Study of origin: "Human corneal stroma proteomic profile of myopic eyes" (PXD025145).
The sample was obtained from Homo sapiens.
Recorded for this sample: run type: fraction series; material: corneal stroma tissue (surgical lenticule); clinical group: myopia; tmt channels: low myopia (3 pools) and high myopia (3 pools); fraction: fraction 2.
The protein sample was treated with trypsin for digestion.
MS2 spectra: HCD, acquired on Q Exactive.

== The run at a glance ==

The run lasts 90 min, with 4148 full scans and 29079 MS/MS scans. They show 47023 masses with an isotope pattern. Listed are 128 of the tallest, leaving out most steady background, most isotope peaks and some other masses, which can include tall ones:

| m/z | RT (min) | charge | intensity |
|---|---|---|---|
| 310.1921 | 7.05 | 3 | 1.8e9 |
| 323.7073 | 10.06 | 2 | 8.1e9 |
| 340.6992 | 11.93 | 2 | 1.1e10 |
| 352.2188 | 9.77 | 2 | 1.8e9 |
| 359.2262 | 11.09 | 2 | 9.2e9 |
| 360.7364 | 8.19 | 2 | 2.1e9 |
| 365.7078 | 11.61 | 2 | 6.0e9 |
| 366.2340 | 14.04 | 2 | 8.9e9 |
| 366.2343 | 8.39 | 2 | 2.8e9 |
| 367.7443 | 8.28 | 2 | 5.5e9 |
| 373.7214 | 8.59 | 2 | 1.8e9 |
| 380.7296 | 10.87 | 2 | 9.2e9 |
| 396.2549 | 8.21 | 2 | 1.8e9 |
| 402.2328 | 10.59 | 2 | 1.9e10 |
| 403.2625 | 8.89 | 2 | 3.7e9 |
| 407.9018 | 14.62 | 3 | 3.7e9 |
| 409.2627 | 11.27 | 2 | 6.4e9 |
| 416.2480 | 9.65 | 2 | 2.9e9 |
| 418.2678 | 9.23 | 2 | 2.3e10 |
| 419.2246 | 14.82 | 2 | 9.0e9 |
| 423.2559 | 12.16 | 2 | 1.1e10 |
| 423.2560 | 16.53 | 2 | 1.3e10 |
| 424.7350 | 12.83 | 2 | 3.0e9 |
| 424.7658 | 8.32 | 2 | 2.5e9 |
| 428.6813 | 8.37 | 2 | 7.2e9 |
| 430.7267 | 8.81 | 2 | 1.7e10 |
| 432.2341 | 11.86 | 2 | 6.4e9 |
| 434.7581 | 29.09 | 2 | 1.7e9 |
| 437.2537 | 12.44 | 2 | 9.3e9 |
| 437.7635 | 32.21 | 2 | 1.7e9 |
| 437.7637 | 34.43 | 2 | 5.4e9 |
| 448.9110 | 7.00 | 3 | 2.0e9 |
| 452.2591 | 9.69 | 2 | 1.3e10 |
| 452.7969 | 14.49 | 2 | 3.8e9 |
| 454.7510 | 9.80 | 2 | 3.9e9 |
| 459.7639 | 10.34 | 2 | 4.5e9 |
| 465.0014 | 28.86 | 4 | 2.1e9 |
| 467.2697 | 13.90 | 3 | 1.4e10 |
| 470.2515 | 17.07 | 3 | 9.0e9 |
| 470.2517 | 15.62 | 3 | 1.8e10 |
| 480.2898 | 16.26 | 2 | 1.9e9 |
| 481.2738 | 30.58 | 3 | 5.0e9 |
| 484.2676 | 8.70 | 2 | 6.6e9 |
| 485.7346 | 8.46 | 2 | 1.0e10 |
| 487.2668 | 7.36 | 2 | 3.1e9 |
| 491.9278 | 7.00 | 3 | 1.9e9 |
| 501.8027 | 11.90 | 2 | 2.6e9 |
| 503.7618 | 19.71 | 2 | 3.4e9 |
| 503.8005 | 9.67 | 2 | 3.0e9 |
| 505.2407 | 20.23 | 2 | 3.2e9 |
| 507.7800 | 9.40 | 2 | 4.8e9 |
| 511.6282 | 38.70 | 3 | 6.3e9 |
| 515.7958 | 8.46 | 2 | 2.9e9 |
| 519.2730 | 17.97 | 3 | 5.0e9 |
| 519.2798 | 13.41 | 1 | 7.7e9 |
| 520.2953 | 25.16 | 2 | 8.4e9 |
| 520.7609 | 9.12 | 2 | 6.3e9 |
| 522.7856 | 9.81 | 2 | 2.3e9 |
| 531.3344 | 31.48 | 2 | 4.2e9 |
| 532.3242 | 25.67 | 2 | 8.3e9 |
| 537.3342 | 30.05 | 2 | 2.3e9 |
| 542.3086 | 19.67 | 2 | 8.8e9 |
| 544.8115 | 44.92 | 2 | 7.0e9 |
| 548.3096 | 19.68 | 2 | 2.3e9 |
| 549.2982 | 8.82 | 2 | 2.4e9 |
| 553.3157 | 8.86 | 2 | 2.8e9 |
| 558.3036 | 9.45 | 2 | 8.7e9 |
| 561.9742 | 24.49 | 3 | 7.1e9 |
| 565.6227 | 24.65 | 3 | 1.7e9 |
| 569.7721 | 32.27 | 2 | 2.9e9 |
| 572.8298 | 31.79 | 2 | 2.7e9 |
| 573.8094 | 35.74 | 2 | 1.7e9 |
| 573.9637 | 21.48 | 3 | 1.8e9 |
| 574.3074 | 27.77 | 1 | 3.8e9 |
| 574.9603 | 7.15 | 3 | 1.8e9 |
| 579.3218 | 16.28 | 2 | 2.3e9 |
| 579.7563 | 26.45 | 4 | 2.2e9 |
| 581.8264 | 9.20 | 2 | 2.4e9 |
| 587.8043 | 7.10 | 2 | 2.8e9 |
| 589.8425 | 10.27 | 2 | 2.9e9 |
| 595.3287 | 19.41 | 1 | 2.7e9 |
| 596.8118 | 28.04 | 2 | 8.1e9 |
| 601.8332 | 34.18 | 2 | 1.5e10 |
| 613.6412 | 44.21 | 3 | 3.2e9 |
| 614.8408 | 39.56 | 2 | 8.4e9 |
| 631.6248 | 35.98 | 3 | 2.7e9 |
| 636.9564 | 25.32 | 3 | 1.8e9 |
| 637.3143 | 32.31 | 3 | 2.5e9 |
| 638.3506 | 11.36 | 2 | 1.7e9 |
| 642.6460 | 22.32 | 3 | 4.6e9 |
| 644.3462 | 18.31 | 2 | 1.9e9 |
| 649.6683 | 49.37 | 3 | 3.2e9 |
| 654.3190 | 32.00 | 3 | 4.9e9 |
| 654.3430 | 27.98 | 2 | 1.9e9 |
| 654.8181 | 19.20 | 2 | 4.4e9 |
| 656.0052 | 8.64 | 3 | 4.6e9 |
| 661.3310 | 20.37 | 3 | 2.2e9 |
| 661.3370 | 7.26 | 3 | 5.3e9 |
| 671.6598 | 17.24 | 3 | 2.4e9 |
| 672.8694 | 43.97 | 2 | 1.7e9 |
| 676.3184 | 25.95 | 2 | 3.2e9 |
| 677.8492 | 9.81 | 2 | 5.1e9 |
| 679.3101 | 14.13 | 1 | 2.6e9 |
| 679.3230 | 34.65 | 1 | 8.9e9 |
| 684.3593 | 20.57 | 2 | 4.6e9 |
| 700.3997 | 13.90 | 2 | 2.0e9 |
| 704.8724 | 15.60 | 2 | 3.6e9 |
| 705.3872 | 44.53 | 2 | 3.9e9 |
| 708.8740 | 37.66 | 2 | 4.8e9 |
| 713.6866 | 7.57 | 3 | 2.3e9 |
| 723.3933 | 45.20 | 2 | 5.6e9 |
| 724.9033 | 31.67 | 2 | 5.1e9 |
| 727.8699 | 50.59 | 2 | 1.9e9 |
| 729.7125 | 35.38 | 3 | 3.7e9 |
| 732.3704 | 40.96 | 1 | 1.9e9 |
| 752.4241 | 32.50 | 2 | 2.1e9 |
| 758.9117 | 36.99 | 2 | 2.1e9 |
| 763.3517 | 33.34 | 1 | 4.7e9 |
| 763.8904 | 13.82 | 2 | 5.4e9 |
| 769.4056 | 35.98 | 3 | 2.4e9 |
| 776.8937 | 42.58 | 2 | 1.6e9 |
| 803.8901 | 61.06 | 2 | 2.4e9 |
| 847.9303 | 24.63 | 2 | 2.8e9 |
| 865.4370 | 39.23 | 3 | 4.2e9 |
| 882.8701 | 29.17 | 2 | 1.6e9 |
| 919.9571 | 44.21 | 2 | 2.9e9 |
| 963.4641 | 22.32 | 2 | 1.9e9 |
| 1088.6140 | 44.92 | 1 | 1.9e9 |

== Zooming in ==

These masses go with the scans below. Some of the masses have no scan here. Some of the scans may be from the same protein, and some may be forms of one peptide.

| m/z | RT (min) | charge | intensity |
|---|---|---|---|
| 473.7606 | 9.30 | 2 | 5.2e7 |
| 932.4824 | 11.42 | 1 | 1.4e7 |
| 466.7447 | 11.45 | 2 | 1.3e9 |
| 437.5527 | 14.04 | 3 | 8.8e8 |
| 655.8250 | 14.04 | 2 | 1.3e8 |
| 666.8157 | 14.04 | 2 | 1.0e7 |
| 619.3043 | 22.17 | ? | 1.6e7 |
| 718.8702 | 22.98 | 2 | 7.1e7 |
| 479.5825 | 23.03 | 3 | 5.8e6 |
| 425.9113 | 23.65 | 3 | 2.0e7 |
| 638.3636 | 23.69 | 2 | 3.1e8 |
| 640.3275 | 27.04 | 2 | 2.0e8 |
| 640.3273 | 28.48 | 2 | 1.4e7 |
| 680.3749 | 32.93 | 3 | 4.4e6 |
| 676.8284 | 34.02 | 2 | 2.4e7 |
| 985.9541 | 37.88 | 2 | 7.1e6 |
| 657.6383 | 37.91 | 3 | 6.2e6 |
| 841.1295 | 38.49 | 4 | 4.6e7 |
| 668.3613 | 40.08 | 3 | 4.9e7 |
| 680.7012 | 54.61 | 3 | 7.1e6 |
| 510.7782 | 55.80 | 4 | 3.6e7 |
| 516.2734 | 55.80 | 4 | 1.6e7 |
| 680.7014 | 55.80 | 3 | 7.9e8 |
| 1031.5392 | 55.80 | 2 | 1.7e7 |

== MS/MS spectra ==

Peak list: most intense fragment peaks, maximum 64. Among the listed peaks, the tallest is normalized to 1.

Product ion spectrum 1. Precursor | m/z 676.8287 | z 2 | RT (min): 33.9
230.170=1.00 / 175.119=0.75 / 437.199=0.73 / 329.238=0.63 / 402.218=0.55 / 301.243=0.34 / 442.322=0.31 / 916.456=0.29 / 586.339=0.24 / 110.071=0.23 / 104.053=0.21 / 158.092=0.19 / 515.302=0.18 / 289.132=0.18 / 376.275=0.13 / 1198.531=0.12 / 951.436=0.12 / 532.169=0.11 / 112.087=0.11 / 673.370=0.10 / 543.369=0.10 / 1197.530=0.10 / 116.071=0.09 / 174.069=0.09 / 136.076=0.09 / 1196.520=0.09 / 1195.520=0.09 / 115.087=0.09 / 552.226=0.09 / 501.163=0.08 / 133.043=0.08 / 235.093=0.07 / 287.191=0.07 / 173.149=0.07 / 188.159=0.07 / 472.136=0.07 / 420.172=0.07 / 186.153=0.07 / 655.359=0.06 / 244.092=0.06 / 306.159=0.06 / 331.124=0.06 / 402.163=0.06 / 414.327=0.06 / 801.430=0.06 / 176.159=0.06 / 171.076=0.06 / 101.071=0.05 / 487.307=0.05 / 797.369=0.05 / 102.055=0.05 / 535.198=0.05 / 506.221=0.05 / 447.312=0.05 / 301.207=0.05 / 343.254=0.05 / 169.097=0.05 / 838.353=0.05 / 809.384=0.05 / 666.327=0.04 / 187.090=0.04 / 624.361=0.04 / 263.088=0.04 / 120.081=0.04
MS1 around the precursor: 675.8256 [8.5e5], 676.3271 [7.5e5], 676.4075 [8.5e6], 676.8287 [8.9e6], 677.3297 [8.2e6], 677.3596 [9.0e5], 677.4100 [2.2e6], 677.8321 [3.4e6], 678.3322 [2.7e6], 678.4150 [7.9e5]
Matched peaks: 101.071 immonium Q | 104.053 immonium M | 112.087 immonium R-NH3 | 158.092 y1-NH3 | 175.119 y1 | 230.170 tag ion | 235.093 internal MM-CO | 244.092 internal QN[Deamidated] | 263.088 internal MM | 287.191 b1 | 289.132 y2-NH3 | 306.159 y2 | 331.124 internal SQN[Deamidated] | 402.163 internal ASQN[Deamidated] | 402.218 b2 | 420.172 y3-NH3 | 437.199 y3 | 487.307 a3 | 515.302 b3 | 535.198 y4-NH3 | 552.226 y4 | 586.339 b4 | 655.359 b5-H2O | 673.370 b5 | 801.430 b6 | 838.353 y7 | 916.456 b7 | 951.436 y8
Best hit: [TMT6plex]-GDIASQN[Deamidated]MMR
Est. probability: 99%
Source protein: Collagen alpha-1(XII) chain (COL12A1, Q99715)

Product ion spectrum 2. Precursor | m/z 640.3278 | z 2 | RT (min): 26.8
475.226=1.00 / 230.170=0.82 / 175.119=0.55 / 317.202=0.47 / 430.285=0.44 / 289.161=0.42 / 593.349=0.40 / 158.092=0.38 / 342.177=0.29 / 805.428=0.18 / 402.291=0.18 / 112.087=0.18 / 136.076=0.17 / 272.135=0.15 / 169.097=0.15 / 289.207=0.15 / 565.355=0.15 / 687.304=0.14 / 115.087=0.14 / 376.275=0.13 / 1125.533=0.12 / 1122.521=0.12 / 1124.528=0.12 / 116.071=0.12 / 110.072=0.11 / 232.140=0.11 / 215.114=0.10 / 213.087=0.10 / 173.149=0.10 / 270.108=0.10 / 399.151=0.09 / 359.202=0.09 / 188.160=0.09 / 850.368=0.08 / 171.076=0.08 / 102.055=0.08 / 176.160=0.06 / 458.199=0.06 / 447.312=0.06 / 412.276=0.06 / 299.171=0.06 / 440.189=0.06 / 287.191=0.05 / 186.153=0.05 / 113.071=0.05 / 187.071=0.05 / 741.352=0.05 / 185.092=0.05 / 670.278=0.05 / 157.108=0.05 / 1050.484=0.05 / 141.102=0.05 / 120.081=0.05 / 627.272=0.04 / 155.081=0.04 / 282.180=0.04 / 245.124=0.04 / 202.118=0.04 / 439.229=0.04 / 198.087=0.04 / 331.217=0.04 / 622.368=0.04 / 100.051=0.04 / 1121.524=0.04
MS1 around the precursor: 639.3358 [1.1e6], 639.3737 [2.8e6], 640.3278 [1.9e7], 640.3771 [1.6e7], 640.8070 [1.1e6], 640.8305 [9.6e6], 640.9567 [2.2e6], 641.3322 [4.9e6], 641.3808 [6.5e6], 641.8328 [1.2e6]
Matched peaks: 102.055 immonium E | 112.087 immonium R-NH3 | 136.076 immonium Y | 157.108 y1-H2O | 158.092 y1-NH3 | 175.119 y1 | 185.092 internal PD-CO | 187.071 internal GE | 213.087 internal PD | 215.114 y2-NH3 | 230.170 tag ion | 232.140 y2 | 270.108 internal PDG | 272.135 y3-NH3 | 289.161 y3 | 289.207 a1 | 317.202 b1 | 399.151 internal PDGE | 402.291 a2 | 412.276 b2-H2O | 430.285 b2 | 458.199 y5-NH3 | 475.226 y5 | 565.355 a3 | 593.349 b3 | 670.278 y7-NH3 | 687.304 y7 | 805.428 b5 | 850.368 y8
Best hit: [TMT6plex]-SLYPDGEGGR
Est. probability: 99%
Source protein: Collagen alpha-1(XII) chain (COL12A1, Q99715)

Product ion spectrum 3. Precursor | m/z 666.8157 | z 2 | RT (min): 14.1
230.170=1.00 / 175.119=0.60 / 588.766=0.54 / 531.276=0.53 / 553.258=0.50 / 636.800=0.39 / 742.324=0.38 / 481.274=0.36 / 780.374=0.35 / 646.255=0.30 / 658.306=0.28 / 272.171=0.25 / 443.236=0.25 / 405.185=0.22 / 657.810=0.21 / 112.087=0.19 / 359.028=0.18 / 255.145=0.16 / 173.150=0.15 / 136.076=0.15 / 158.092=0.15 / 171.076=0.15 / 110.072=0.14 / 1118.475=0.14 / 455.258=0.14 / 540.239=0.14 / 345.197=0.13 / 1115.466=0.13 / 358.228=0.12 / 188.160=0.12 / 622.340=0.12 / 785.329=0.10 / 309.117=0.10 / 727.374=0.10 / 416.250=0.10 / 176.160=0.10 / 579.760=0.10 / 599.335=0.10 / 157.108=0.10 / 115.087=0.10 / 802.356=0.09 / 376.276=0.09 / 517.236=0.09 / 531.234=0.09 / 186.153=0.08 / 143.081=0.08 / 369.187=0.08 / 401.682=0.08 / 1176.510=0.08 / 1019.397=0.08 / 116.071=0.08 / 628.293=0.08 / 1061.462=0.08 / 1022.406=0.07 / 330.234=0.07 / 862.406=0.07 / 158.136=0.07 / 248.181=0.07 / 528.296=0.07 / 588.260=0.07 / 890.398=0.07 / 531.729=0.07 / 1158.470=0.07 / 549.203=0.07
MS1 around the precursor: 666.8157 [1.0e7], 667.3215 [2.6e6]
Matched peaks: 110.072 immonium H | 112.087 immonium R-NH3 | 157.108 y1-H2O | 158.092 y1-NH3 | 175.119 y1 | 230.170 tag ion | 255.145 y2-NH3 | 272.171 y2 | 369.187 y3-NH3 | 416.250 b1 | 443.236 y4 | 531.234 b7 2+ | 553.258 b2 | 579.760 b8 2+ | 657.810 precursor-H2O 2+ | 658.306 precursor-NH3 2+ | 780.374 y7 | 862.406 a5 | 890.398 b5 | 1061.462 b7
Best hit: [TMT6plex]-WDHAEGNPR + a sodium ion in place of a proton (+21.982 Da) (site open)
Est. probability: 90%
Source protein: Collagen alpha-1(XII) chain (COL12A1, Q99715)

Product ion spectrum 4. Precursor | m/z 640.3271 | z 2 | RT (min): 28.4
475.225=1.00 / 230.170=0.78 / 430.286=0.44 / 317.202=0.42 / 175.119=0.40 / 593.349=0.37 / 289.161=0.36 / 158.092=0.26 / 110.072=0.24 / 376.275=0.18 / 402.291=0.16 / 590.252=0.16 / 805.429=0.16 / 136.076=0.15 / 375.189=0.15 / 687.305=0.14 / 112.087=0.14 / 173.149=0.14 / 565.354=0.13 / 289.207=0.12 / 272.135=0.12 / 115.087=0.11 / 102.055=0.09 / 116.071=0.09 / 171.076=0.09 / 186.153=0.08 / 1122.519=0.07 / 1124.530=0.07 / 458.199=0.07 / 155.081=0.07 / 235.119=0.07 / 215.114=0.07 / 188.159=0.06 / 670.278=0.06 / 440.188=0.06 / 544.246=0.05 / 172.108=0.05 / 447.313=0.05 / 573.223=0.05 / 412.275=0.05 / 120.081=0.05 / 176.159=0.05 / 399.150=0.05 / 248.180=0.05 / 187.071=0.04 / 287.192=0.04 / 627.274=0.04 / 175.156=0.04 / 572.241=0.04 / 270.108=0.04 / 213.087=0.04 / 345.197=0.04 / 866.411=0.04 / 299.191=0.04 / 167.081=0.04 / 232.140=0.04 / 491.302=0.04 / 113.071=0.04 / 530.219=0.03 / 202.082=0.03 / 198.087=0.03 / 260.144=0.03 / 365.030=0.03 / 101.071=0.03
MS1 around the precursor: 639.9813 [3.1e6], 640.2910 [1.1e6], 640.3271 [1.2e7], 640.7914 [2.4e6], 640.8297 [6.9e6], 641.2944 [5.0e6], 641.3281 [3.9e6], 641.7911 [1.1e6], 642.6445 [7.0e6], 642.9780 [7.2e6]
The same precursor as scan 2, but 2 min later. Shared peaks include scan 2's b2, b3, b5, y1, y2, y3, y5 and y7.
Matched peaks: 102.055 immonium E | 112.087 immonium R-NH3 | 136.076 immonium Y | 158.092 y1-NH3 | 175.119 y1 | 187.071 internal GE | 213.087 internal PD | 215.114 y2-NH3 | 230.170 tag ion | 232.140 y2 | 270.108 internal PDG | 272.135 y3-NH3 | 289.161 y3 | 289.207 a1 | 317.202 b1 | 399.150 internal PDGE | 402.291 a2 | 412.275 b2-H2O | 430.286 b2 | 458.199 y5-NH3 | 475.225 y5 | 565.354 a3 | 572.241 y6-H2O | 573.223 y6-NH3 | 590.252 y6 | 593.349 b3 | 670.278 y7-NH3 | 687.305 y7 | 805.429 b5
Best hit: [TMT6plex]-SLYPDGEGGR
Est. probability: 99%
Source protein: Collagen alpha-1(XII) chain (COL12A1, Q99715)

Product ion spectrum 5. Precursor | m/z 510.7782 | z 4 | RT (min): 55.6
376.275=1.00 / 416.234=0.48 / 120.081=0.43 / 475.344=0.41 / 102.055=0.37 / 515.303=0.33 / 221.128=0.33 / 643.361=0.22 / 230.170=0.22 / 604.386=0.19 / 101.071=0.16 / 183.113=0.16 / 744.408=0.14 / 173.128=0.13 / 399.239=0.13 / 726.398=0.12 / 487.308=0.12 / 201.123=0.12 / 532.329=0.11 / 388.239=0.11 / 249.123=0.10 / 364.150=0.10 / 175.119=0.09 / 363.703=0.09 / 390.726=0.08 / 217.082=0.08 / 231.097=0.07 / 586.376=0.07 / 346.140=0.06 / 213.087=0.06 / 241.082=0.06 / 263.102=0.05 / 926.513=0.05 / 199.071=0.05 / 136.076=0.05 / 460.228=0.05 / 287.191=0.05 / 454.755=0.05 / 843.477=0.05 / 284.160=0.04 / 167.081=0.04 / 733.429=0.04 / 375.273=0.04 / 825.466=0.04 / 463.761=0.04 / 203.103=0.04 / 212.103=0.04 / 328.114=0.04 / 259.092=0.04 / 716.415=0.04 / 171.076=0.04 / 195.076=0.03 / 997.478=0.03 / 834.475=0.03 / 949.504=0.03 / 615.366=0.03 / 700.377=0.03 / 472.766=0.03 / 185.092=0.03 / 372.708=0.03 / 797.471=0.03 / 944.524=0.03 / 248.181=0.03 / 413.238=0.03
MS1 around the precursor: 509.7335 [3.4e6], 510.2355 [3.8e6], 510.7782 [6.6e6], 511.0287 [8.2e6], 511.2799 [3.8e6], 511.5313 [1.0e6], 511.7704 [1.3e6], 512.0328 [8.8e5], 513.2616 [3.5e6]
Matched peaks: 101.071 immonium Q | 102.055 immonium E | 120.081 immonium F | 173.128 internal TV-CO | 183.113 internal TV-H2O | 199.071 internal DT-H2O | 201.123 internal TV | 203.103 internal TE-CO | 213.087 internal TE-H2O | 217.082 internal DT | 221.128 internal TF-CO | 230.170 tag ion | 231.097 internal TE | 241.082 internal EE-H2O | 249.123 internal TF | 259.092 internal EE | 263.102 internal FD | 287.191 b1 | 346.140 internal TFD-H2O | 364.150 internal TFD | 376.275 y1 | 388.239 a2 | 416.234 b2 | 475.344 y2 | 487.308 a3 | 515.303 b3 | 586.376 y3-H2O | 604.386 y3 | 615.366 a4 | 643.361 b4 | 716.415 a5 | 726.398 b5-H2O | 733.429 y4 | 744.408 b5 | 825.466 b6-H2O | 834.475 y5 | 843.477 b6 | 926.513 b7-H2O | 944.524 b7 | 949.504 y6
Best hit: [TMT6plex]-GEVQTVTFDTEEVK[TMT6plex]
Est. probability: 99%
Source protein: Collagen alpha-1(XII) chain (COL12A1, Q99715)

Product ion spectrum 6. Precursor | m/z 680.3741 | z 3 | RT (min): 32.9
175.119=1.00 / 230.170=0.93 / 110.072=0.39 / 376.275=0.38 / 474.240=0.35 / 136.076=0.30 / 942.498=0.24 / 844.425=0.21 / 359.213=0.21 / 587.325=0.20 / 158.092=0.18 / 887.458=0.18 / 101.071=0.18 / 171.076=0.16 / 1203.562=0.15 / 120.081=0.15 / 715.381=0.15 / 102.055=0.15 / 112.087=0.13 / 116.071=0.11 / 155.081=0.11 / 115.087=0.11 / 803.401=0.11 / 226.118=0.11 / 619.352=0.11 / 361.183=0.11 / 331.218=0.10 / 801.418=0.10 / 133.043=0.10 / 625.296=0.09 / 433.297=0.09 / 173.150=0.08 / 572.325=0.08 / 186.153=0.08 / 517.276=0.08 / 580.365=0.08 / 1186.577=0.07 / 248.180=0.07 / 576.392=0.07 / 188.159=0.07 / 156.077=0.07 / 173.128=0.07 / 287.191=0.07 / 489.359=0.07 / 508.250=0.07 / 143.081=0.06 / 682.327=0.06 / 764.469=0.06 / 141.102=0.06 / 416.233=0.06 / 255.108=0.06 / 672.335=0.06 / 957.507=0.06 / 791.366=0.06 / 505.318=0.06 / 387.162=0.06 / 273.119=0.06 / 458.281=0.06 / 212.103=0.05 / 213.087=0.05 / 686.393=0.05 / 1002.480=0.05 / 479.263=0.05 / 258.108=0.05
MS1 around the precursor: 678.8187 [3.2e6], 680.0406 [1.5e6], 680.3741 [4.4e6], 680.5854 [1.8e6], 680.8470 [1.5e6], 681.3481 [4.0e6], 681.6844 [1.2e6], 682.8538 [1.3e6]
Matched peaks: 102.055 immonium E | 112.087 immonium R-NH3 | 230.170 tag ion | 331.218 a1 | 359.213 b1 | 376.275 y1 | 458.281 b2 | 479.263 b6 2+ | 489.359 y2 | 576.392 y3 | 587.325 b3 | 619.352 y9 2+ | 672.335 b10-H2O 2+ | 686.393 b4 | 764.469 y5 | 801.418 b5
Best hit: [TMT6plex]-EVEVDRSETSTSLK[TMT6plex] isolated at M+1
Est. probability: 99%
Source protein: Collagen alpha-1(XII) chain (COL12A1, Q99715)

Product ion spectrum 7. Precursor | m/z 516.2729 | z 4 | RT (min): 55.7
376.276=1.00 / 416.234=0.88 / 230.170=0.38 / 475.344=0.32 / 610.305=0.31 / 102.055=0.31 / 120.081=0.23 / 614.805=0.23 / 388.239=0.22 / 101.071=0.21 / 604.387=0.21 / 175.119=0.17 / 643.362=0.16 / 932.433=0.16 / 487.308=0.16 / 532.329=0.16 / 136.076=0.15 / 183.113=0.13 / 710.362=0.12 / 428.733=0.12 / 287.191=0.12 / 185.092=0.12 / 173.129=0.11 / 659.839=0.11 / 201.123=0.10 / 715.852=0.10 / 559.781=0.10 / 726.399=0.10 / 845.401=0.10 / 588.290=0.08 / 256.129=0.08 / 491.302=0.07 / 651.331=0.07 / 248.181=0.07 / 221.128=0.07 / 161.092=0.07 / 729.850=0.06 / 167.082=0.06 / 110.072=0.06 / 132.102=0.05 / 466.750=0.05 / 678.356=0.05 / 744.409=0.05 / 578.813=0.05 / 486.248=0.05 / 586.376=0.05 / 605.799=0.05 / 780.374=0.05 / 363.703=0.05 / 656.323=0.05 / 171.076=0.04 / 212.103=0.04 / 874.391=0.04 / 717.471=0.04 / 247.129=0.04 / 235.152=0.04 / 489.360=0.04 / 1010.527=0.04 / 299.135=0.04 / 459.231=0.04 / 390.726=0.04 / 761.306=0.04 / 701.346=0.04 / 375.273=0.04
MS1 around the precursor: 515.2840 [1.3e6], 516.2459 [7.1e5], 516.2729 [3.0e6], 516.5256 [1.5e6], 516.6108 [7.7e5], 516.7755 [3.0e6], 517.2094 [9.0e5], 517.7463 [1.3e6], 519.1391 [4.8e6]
Relative to scan 5, the neutral mass is about 21.98 Da heavier. Shared peaks include that scan's b1, b2, b4, b5, y1, y2 and y3.
Matched peaks: 101.071 immonium Q | 102.055 immonium E | 120.081 immonium F | 173.129 internal TV-CO | 183.113 internal TV-H2O | 201.123 internal TV | 230.170 tag ion | 287.191 b1 | 376.276 y1 | 388.239 a2 | 416.234 b2 | 475.344 y2 | 486.248 y6 2+ | 487.308 a3 | 559.781 y7 2+ | 586.376 y3-H2O | 604.387 y3 | 610.305 y8 2+ | 643.362 b4 | 651.331 y9-NH3 2+ | 659.839 y9 2+ | 710.362 y10 2+ | 726.399 b5-H2O | 744.409 b5
Best hit: [TMT6plex]-GEVQTVTFDTEEVK[TMT6plex] with a sodium ion in place of a proton (+21.982 Da); the site is not settled
Est. probability: 90%
Source protein: Collagen alpha-1(XII) chain (COL12A1, Q99715)

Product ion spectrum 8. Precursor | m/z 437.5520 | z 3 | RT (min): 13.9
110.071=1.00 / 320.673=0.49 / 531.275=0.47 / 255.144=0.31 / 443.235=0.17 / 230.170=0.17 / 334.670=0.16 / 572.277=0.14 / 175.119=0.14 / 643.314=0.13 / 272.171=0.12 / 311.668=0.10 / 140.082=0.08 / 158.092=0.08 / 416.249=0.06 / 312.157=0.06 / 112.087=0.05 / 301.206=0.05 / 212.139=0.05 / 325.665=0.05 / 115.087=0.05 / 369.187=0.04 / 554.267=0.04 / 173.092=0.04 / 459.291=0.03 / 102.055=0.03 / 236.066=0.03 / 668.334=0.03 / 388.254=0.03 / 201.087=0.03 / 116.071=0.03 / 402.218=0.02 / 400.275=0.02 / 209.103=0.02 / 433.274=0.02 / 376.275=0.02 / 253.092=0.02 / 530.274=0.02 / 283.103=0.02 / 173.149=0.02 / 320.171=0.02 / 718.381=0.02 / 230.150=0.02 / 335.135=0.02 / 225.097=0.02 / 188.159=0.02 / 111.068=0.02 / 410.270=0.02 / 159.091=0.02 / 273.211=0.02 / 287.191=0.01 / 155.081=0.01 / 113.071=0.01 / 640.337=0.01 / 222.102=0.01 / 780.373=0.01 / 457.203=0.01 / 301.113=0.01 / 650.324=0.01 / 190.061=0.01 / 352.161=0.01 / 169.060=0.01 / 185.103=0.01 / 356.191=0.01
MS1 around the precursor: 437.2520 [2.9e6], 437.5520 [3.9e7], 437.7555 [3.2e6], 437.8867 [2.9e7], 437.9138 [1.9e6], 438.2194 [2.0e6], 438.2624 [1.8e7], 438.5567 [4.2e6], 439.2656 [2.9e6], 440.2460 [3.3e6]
Against scan 3, this peptide measures about 21.98 Da lighter. Shared peaks include scan 3's b1, y1, y2, y4 and y7. Shifted by that mass: that scan's b2 to 531.275.
Matched peaks: 102.055 immonium E | 110.071 immonium H | 112.087 immonium R-NH3 | 158.092 y1-NH3 | 159.091 immonium W | 173.092 internal AE-CO | 175.119 y1 | 201.087 internal AE | 209.103 internal HA | 225.097 internal DH-CO | 230.170 tag ion | 253.092 internal DH | 255.144 y2-NH3 | 272.171 y2 | 283.103 internal EGN-H2O | 301.113 internal EGN | 325.665 b3-H2O 2+ | 334.670 b3 2+ | 369.187 y3-NH3 | 388.254 a1 | 416.249 b1 | 443.235 y4 | 531.275 b2 | 554.267 y5-H2O | 572.277 y5 | 640.337 a3 | 643.314 y6 | 650.324 b3-H2O | 668.334 b3 | 780.373 y7
Best hit: [TMT6plex]-WDHAEGNPR
Est. probability: 99%
Source protein: Collagen alpha-1(XII) chain (COL12A1, Q99715)

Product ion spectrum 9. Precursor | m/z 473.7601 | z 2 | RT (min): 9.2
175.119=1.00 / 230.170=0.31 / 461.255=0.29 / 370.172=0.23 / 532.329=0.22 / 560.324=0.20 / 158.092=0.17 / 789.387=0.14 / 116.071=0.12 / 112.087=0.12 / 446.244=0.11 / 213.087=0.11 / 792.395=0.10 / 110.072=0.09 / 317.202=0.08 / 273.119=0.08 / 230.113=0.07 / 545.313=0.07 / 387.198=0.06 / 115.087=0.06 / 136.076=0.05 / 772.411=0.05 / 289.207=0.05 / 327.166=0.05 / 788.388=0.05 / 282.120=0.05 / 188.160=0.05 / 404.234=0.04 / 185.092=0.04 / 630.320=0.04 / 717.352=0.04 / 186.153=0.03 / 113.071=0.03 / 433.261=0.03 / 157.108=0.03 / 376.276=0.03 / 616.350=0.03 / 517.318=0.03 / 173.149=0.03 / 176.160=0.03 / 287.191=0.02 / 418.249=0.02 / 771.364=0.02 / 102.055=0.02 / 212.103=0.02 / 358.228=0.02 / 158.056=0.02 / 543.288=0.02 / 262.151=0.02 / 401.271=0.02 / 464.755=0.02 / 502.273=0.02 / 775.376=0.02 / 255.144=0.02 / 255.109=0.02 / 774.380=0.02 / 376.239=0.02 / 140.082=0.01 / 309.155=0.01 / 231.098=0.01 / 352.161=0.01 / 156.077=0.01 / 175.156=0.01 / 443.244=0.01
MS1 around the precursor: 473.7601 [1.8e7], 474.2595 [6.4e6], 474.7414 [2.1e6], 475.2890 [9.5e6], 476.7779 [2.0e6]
Matched peaks: 112.087 immonium R-NH3 | 157.108 y1-H2O | 158.092 y1-NH3 | 175.119 y1 | 185.092 internal PD-CO | 213.087 internal PD | 230.170 tag ion | 273.119 y2-NH3 | 289.207 a1 | 317.202 b1 | 370.172 y3-NH3 | 376.239 a2 | 387.198 y3 | 404.234 b2 | 433.261 a3 | 443.244 b3-H2O | 461.255 b3 | 464.755 precursor-H2O 2+ | 532.329 a4 | 543.288 y5 | 560.324 b4 | 630.320 y6 | 772.411 b6
Best hit: [TMT6plex]-SSGVPDR
Est. probability: 95%
Source protein: Immunoglobulin lambda variable 8-61 (IGLV8-61, A0A075B6I0)

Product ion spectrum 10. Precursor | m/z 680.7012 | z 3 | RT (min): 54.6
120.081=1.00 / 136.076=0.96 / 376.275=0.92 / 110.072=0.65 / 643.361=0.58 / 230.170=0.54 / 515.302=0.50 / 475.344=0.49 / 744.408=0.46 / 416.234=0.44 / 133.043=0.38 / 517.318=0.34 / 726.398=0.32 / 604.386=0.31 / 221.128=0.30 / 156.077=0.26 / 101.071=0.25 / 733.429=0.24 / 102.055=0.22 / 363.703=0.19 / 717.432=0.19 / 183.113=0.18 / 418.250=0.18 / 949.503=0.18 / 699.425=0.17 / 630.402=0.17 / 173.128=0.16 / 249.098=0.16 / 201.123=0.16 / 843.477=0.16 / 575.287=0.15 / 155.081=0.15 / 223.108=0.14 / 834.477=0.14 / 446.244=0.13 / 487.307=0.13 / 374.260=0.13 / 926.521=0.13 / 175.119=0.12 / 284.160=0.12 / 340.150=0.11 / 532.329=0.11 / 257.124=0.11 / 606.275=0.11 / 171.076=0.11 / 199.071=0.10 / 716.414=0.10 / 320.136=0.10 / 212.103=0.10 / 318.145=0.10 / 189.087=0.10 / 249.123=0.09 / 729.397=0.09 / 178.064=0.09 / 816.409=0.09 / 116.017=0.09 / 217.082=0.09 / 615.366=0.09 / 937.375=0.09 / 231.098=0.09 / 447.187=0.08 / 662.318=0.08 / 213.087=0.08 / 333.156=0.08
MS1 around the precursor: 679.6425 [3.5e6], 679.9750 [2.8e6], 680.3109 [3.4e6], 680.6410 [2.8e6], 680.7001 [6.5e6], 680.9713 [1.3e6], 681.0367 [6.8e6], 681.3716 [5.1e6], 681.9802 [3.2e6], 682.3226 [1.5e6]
Same neutral mass as scan 5, at another charge. The peaks in common include that scan's b5, b6, y1, y2, y3, y4, y5 and y6.
Matched peaks: 101.071 immonium Q | 102.055 immonium E | 120.081 immonium F | 173.128 internal TV-CO | 183.113 internal TV-H2O | 189.087 internal DT-CO | 199.071 internal DT-H2O | 201.123 internal TV | 213.087 internal TE-H2O | 217.082 internal DT | 221.128 internal TF-CO | 230.170 tag ion | 231.098 internal TE | 249.123 internal TF | 376.275 y1 | 416.234 b2 | 475.344 y2 | 487.307 a3 | 515.302 b3 | 604.386 y3 | 615.366 a4 | 643.361 b4 | 716.414 a5 | 726.398 b5-H2O | 733.429 y4 | 744.408 b5 | 834.477 y5 | 843.477 b6 | 926.521 b7-H2O | 949.503 y6
Best hit: [TMT6plex]-GEVQTVTFDTEEVK[TMT6plex]
Est. probability: 99%
Source protein: Collagen alpha-1(XII) chain (COL12A1, Q99715)

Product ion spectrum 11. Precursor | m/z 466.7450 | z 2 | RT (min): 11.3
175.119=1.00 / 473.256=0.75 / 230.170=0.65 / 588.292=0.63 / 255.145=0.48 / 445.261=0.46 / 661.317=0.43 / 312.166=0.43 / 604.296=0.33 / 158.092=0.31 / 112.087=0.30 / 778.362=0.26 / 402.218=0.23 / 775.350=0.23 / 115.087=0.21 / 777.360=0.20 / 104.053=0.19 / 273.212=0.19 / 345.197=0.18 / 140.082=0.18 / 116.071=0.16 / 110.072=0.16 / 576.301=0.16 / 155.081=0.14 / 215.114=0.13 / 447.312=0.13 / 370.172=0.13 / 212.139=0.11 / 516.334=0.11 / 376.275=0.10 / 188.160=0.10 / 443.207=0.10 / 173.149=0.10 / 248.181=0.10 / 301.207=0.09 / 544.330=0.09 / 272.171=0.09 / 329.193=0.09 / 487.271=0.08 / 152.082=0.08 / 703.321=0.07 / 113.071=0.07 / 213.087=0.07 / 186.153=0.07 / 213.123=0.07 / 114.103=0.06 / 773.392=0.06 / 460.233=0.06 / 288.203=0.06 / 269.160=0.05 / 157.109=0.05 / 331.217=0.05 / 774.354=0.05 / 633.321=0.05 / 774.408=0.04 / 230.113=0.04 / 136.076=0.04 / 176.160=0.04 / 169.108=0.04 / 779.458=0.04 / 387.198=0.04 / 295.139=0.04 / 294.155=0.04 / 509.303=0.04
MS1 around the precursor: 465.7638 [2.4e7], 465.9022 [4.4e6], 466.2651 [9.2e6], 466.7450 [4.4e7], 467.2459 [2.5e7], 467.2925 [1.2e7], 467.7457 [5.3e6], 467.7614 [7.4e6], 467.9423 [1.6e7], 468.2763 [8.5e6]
Matched peaks: 104.053 immonium M | 112.087 immonium R-NH3 | 155.081 internal GP | 157.109 y1-H2O | 158.092 y1-NH3 | 175.119 y1 | 230.170 tag ion | 255.145 y2-NH3 | 272.171 y2 | 312.166 y3-NH3 | 329.193 y3 | 345.197 b1 | 402.218 b2 | 443.207 y4-NH3 | 445.261 a3 | 460.233 y4 | 473.256 b3 | 576.301 a4 | 588.292 y6 | 604.296 b4 | 633.321 a5 | 661.317 b5
Best hit: [TMT6plex]-DGAMGPR
Est. probability: 99%
Source protein: Collagen alpha-1(XII) chain (COL12A1, Q99715) (or a close relative)

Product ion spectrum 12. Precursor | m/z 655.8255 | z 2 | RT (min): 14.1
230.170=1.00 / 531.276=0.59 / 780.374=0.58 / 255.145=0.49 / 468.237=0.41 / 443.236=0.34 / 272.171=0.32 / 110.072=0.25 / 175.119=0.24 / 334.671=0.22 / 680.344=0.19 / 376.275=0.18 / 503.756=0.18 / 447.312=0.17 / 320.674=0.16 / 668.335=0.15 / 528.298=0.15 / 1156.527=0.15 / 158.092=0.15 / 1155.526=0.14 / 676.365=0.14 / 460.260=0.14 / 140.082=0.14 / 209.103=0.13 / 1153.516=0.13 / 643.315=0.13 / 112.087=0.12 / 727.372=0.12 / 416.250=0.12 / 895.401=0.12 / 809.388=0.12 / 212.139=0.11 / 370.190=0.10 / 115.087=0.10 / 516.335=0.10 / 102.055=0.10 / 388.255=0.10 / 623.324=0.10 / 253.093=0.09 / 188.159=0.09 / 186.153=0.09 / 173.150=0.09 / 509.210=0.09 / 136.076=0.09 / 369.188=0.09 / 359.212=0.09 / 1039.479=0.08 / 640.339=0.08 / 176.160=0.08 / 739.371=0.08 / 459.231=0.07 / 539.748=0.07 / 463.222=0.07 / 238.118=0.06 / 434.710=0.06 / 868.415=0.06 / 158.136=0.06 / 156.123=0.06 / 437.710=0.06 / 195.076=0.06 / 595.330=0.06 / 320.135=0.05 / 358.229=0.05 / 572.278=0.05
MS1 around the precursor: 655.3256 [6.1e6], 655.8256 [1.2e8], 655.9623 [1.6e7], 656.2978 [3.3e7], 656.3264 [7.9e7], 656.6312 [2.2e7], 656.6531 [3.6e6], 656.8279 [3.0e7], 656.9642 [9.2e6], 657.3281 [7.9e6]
The same neutral mass as scan 8, at another charge and at about the same time. Shared peaks include scan 8's b2, b3, y1, y2, y4, y5, y6 and y7.
Matched peaks: 102.055 immonium E | 110.072 immonium H | 112.087 immonium R-NH3 | 158.092 y1-NH3 | 175.119 y1 | 209.103 internal HA | 230.170 tag ion | 253.093 internal DH | 255.145 y2-NH3 | 272.171 y2 | 369.188 y3-NH3 | 370.190 b4 2+ | 388.255 a1 | 416.250 b1 | 434.710 b5 2+ | 443.236 y4 | 463.222 b6 2+ | 531.276 b2 | 572.278 y5 | 640.339 a3 | 643.315 y6 | 668.335 b3 | 739.371 b4 | 780.374 y7 | 868.415 b5 | 895.401 y8 | 1039.479 b7
Best hit: [TMT6plex]-WDHAEGNPR
Est. probability: 99%
Source protein: Collagen alpha-1(XII) chain (COL12A1, Q99715)

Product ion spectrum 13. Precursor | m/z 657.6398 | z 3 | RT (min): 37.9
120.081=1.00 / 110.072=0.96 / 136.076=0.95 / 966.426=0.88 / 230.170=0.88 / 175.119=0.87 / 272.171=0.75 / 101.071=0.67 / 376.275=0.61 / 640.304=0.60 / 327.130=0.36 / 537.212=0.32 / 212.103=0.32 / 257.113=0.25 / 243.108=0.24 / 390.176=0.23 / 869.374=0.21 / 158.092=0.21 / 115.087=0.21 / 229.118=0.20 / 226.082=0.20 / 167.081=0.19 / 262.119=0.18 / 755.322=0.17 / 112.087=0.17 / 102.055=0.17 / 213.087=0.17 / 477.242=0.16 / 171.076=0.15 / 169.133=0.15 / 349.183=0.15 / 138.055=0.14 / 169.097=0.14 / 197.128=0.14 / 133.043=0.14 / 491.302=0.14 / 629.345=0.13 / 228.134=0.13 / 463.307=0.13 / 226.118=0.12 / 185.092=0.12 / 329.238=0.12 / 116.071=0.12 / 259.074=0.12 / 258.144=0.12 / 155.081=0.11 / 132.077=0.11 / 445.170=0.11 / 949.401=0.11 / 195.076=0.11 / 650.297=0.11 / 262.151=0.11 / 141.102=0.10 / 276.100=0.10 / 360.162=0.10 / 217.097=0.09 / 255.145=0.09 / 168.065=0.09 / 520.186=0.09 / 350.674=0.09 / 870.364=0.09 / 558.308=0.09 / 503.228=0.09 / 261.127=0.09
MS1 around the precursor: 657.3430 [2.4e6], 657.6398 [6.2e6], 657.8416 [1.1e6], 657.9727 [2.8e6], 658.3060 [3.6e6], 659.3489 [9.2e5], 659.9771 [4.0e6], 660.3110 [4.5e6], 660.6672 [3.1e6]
Matched peaks: 101.071 immonium Q | 112.087 immonium R-NH3 | 120.081 immonium F | 136.076 immonium Y | 158.092 y1-NH3 | 175.119 y1 | 262.119 b2 | 262.151 y2 | 327.130 internal PND | 349.183 y3 | 390.176 b3 | 477.242 y4 | 503.228 internal NQM[Oxidation]L | 520.186 b4-NH3 | 537.212 b4 | 640.304 y5 | 650.297 b5 | 869.374 y7 | 949.401 y8-NH3 | 966.426 y8
Best hit: FNQM[Oxidation]LNQIPNDYQSSR
Est. probability: 99%
Source protein: Collagen alpha-1(XII) chain (COL12A1, Q99715)

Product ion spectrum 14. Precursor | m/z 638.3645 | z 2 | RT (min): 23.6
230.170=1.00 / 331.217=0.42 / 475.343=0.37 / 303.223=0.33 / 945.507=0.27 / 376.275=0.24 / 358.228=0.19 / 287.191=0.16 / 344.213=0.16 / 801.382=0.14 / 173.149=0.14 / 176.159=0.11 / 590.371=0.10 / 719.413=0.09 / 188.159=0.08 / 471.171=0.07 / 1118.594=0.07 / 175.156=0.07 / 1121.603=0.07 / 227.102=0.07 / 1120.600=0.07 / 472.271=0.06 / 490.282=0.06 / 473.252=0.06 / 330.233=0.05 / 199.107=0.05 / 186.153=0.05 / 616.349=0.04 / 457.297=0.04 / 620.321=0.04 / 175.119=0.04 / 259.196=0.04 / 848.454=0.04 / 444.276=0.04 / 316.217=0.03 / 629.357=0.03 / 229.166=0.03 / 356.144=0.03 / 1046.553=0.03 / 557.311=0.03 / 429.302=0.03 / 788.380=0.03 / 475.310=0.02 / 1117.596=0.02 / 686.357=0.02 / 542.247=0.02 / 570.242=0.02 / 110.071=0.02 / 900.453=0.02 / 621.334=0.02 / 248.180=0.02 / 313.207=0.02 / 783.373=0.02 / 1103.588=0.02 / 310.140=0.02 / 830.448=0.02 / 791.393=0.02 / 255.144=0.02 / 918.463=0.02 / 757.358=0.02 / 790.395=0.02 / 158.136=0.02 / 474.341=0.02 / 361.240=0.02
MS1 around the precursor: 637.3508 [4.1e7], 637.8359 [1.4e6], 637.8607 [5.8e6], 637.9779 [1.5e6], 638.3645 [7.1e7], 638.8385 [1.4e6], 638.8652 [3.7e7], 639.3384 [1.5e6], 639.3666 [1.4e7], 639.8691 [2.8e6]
Matched peaks: 230.170 tag ion | 303.223 a1 | 331.217 b1 | 356.144 internal PEE | 376.275 y1 | 471.171 internal PEED | 475.343 y2 | 557.311 b3 | 570.242 internal PEEDV | 590.371 y3 | 629.357 precursor-H2O 2+ | 686.357 b4 | 719.413 y4 | 783.373 b5-H2O | 801.382 b5 | 830.448 y5-H2O | 848.454 y5 | 900.453 b6 | 945.507 y6
Best hit: [TMT6plex]-TPEEDVK[TMT6plex]
Est. probability: 99%
Source protein: Collagen alpha-1(XII) chain (COL12A1, Q99715)

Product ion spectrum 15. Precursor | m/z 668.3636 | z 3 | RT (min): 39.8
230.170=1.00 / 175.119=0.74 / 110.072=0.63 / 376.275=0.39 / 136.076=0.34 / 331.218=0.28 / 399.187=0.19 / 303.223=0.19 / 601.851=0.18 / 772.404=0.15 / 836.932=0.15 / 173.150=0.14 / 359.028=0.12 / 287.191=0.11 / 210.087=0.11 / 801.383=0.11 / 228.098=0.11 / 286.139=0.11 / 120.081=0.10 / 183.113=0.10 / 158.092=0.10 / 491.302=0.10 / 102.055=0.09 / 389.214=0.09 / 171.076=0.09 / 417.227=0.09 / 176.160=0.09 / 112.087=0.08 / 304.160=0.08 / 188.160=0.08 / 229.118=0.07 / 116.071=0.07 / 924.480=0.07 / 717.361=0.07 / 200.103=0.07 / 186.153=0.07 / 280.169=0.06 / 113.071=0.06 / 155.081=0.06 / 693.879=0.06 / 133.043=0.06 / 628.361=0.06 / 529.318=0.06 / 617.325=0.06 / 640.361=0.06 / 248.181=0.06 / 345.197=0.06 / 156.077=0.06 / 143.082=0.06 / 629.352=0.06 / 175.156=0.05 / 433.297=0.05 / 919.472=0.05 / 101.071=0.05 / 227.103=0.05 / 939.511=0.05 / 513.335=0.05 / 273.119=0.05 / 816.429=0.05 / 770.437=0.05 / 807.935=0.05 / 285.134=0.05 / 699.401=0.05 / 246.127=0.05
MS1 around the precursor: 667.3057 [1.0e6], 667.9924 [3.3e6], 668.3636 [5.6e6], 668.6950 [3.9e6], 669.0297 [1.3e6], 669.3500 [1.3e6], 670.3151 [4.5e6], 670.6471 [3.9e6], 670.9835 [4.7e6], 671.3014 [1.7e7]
Matched peaks: 102.055 immonium E | 112.087 immonium R-NH3 | 158.092 y1-NH3 | 175.119 y1 | 230.170 tag ion | 273.119 y2-NH3 | 303.223 a1 | 331.218 b1 | 389.214 y3 | 529.318 a3 | 601.851 y8 2+ | 617.325 y5 | 629.352 b7 2+ | 693.879 b8 2+ | 801.383 b5 | 807.935 b10 2+ | 836.932 y12 2+
Best hit: [TMT6plex]-TPEEDVK[TMT6plex]EVEVDR
Est. probability: 98%
Source protein: Collagen alpha-1(XII) chain (COL12A1, Q99715)

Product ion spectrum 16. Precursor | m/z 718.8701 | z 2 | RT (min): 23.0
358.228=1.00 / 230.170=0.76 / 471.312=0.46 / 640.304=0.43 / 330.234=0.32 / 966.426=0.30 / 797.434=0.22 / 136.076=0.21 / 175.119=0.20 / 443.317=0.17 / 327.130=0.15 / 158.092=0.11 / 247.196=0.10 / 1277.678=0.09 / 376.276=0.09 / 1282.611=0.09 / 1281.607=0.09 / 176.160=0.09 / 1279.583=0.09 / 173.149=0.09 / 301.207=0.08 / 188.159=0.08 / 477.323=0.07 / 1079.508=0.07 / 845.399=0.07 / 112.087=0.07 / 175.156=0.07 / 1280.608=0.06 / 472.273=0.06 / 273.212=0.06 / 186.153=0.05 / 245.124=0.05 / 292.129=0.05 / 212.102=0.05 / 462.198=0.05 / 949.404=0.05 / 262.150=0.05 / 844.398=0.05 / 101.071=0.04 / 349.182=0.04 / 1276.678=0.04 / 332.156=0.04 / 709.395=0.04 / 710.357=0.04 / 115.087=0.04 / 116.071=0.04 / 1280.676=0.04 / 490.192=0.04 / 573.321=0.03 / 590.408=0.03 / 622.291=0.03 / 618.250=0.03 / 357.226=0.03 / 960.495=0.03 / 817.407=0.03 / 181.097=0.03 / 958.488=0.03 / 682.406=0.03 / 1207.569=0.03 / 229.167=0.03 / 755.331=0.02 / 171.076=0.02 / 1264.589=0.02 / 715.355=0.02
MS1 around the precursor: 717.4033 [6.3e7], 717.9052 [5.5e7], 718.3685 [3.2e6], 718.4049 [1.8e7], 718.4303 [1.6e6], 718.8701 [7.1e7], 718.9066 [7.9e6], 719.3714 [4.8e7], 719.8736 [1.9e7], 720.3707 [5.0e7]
Relative to scan 13, this peptide measures about 534.17 Da lighter. Recurring here: scan 13's y1, y2, y3, y5 and y8.
Matched peaks: 101.071 immonium Q | 112.087 immonium R-NH3 | 136.076 immonium Y | 158.092 y1-NH3 | 175.119 y1 | 212.102 internal PN | 230.170 tag ion | 245.124 y2-NH3 | 262.150 y2 | 292.129 internal YQ | 327.130 internal PND | 330.234 a1 | 332.156 y3-NH3 | 349.182 y3 | 358.228 b1 | 443.317 a2 | 471.312 b2 | 490.192 internal PNDY | 618.250 internal PNDYQ | 622.291 y5-H2O | 640.304 y5 | 682.406 b4 | 710.357 precursor-NH3 2+ | 755.331 y6 | 797.434 b5 | 949.404 y8-NH3 | 960.495 b6 | 966.426 y8 | 1079.508 y9
Best hit: [TMT6plex]-QIPNDYQSSR
Est. probability: 99%
Source protein: Collagen alpha-1(XII) chain (COL12A1, Q99715)

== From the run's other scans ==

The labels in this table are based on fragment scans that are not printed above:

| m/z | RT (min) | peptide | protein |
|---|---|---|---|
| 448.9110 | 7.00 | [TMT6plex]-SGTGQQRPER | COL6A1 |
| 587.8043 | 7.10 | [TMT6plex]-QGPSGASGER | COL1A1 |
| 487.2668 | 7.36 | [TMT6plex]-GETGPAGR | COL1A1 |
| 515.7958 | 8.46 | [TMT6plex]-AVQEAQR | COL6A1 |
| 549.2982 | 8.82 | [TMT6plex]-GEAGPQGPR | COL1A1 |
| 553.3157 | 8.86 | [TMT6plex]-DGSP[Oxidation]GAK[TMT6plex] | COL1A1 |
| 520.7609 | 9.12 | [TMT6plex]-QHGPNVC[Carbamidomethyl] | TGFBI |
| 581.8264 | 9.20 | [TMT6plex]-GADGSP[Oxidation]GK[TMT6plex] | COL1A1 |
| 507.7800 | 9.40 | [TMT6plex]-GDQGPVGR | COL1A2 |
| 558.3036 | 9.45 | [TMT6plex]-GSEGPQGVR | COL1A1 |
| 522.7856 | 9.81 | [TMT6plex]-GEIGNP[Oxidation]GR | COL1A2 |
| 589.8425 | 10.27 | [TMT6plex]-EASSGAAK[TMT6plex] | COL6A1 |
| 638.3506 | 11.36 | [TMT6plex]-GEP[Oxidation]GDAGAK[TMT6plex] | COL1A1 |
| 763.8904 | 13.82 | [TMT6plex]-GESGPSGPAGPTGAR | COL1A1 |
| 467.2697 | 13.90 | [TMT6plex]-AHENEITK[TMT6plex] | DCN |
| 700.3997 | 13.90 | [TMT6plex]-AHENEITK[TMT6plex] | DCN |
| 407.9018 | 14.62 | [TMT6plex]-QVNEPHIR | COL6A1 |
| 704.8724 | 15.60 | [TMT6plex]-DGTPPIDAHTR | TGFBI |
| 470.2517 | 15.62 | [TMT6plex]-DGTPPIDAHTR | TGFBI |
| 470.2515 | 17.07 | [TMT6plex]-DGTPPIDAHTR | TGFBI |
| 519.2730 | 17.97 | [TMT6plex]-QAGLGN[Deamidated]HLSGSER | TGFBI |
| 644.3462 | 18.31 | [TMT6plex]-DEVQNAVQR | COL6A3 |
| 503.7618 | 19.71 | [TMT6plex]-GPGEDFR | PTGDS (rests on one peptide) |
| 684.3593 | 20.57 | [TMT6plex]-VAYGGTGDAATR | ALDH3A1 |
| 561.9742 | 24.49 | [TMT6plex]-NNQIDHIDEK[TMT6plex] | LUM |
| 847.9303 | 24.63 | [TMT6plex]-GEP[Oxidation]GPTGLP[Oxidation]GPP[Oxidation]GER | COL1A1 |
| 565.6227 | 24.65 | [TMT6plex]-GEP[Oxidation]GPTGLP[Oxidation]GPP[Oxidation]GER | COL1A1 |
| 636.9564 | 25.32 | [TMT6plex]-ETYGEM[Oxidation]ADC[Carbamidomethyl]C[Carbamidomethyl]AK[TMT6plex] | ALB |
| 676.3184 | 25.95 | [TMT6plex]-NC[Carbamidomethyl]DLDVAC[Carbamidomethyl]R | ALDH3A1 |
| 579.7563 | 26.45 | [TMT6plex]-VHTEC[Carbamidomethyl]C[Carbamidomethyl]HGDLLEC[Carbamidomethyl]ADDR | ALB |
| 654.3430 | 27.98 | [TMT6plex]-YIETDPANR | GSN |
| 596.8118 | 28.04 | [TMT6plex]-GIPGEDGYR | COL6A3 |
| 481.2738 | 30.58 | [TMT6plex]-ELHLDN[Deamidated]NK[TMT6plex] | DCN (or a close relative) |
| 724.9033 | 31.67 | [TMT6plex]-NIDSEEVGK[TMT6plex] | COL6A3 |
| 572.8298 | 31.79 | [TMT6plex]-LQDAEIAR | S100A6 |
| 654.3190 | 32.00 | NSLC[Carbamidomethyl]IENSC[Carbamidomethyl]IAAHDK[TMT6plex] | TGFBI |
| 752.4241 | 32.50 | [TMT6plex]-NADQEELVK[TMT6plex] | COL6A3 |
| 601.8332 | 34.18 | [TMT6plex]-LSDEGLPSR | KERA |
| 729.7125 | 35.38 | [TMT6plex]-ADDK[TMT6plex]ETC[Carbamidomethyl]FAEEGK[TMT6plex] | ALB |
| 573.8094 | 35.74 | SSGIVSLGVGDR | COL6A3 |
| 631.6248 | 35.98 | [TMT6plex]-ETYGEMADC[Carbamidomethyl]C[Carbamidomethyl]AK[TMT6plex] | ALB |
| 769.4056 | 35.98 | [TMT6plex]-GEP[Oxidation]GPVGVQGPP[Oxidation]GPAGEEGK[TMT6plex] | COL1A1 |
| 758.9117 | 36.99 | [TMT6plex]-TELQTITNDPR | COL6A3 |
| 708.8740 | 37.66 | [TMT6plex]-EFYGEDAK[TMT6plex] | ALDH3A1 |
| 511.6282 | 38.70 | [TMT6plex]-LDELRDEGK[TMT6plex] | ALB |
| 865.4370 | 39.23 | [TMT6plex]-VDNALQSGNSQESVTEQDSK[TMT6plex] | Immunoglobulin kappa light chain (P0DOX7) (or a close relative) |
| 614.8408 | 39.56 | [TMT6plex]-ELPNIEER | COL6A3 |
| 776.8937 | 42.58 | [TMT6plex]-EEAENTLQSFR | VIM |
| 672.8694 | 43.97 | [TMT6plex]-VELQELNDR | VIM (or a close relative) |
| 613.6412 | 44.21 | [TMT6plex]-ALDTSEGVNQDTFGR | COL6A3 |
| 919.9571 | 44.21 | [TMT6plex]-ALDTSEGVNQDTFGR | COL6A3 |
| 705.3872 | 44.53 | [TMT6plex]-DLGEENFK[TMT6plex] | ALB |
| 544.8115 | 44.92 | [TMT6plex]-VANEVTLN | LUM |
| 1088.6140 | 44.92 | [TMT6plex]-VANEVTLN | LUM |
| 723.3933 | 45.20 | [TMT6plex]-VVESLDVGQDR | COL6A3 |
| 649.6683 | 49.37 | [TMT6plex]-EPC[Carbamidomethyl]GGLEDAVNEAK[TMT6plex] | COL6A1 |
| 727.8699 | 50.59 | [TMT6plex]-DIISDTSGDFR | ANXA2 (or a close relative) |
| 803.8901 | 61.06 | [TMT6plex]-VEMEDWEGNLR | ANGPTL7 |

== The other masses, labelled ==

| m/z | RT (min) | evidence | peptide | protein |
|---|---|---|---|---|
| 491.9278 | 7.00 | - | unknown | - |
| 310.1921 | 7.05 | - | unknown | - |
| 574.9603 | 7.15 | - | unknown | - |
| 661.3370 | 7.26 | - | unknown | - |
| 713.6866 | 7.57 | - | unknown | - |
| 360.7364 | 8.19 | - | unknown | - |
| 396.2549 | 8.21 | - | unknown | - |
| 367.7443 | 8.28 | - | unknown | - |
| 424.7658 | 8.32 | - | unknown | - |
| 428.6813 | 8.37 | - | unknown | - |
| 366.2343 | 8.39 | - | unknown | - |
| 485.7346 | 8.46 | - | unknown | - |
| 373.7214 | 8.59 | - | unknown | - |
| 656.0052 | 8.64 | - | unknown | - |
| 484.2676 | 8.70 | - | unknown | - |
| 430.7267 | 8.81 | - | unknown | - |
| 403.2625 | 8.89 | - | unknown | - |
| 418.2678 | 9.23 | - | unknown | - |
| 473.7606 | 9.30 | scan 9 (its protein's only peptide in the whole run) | [TMT6plex]-SSGVPDR | IGLV8-61 (rests on one peptide) |
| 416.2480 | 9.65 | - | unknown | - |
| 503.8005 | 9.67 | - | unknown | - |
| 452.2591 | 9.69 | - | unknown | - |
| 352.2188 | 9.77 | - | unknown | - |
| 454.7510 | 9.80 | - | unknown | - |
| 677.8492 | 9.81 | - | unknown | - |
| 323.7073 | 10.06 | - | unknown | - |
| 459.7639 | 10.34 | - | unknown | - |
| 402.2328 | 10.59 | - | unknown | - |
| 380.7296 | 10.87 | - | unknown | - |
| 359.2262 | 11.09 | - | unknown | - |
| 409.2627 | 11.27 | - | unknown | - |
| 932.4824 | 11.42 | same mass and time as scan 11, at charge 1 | [TMT6plex]-DGAMGPR | COL12A1 (or a close relative) |
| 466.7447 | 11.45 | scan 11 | [TMT6plex]-DGAMGPR | COL12A1 (or a close relative) |
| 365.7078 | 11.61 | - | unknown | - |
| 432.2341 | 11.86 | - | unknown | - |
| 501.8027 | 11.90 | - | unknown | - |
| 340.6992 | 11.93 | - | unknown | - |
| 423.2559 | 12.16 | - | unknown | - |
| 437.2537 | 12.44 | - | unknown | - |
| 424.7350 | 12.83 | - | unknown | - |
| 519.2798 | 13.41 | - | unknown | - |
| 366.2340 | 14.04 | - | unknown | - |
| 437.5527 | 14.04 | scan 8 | [TMT6plex]-WDHAEGNPR | COL12A1 |
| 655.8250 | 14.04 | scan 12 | [TMT6plex]-WDHAEGNPR | COL12A1 |
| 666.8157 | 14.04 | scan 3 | [TMT6plex]-WDHAEGNPR with a sodium ion in place of a proton (+21.982 Da) (unlocalised) | COL12A1 |
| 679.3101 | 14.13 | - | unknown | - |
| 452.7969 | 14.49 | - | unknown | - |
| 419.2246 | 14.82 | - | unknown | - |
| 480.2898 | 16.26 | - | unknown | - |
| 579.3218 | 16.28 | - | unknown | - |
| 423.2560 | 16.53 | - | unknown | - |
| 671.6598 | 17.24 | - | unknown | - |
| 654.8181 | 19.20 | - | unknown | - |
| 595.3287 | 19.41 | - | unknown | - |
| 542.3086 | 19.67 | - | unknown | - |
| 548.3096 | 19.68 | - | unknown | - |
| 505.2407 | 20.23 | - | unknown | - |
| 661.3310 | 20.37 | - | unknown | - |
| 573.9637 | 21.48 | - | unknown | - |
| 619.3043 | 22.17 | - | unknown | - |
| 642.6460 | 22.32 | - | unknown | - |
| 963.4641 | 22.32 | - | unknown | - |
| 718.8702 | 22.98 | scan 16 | [TMT6plex]-QIPNDYQSSR | COL12A1 |
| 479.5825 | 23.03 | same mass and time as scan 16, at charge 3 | [TMT6plex]-QIPNDYQSSR | COL12A1 |
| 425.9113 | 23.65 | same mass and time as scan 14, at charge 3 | [TMT6plex]-TPEEDVK[TMT6plex] | COL12A1 |
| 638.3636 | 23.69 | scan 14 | [TMT6plex]-TPEEDVK[TMT6plex] | COL12A1 |
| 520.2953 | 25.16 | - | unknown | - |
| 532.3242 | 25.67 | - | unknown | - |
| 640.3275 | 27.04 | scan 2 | [TMT6plex]-SLYPDGEGGR | COL12A1 |
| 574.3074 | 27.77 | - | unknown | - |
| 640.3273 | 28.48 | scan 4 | [TMT6plex]-SLYPDGEGGR | COL12A1 |
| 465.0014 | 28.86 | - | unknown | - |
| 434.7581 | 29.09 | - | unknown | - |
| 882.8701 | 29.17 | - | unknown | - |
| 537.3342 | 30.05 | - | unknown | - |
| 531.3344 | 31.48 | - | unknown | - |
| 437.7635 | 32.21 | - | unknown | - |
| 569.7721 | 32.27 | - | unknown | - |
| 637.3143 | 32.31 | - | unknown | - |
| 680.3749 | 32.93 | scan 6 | [TMT6plex]-EVEVDRSETSTSLK[TMT6plex] isolated at M+1 | COL12A1 |
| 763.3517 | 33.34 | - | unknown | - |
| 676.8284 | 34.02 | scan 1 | [TMT6plex]-GDIASQN[Deamidated]MMR | COL12A1 |
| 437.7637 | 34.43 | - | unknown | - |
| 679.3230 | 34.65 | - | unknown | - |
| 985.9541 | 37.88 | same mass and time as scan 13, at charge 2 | FNQM[Oxidation]LNQIPNDYQSSR | COL12A1 |
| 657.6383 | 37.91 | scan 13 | FNQM[Oxidation]LNQIPNDYQSSR | COL12A1 |
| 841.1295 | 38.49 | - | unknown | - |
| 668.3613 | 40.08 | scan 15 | [TMT6plex]-TPEEDVK[TMT6plex]EVEVDR | COL12A1 |
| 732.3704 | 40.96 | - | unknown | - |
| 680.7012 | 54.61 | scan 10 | [TMT6plex]-GEVQTVTFDTEEVK[TMT6plex] | COL12A1 |
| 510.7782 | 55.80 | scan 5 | [TMT6plex]-GEVQTVTFDTEEVK[TMT6plex] | COL12A1 |
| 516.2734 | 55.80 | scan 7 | [TMT6plex]-GEVQTVTFDTEEVK[TMT6plex] with a sodium ion in place of a proton (+21.982 Da); the site is not settled | COL12A1 |
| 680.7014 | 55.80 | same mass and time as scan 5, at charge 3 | [TMT6plex]-GEVQTVTFDTEEVK[TMT6plex] | COL12A1 |
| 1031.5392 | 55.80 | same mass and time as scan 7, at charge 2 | [TMT6plex]-GEVQTVTFDTEEVK[TMT6plex] with a sodium ion in place of a proton (+21.982 Da) (unlocalised) | COL12A1 |

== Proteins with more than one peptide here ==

- Scans 1, 2, 3, 4, 5, 6, 7, 8, 10, 11, 12, 13, 14, 15 and 16: 10 peptides of Collagen alpha-1(XII) chain (COL12A1, Q99715). These scans cover residues 1602-1622, 1825-1834, 1864-1872, 2628-2641, 2847-2853, 2896-2905 and 2923-2938 of its 3063 residues. 1 of the peptides could also come from a close relative.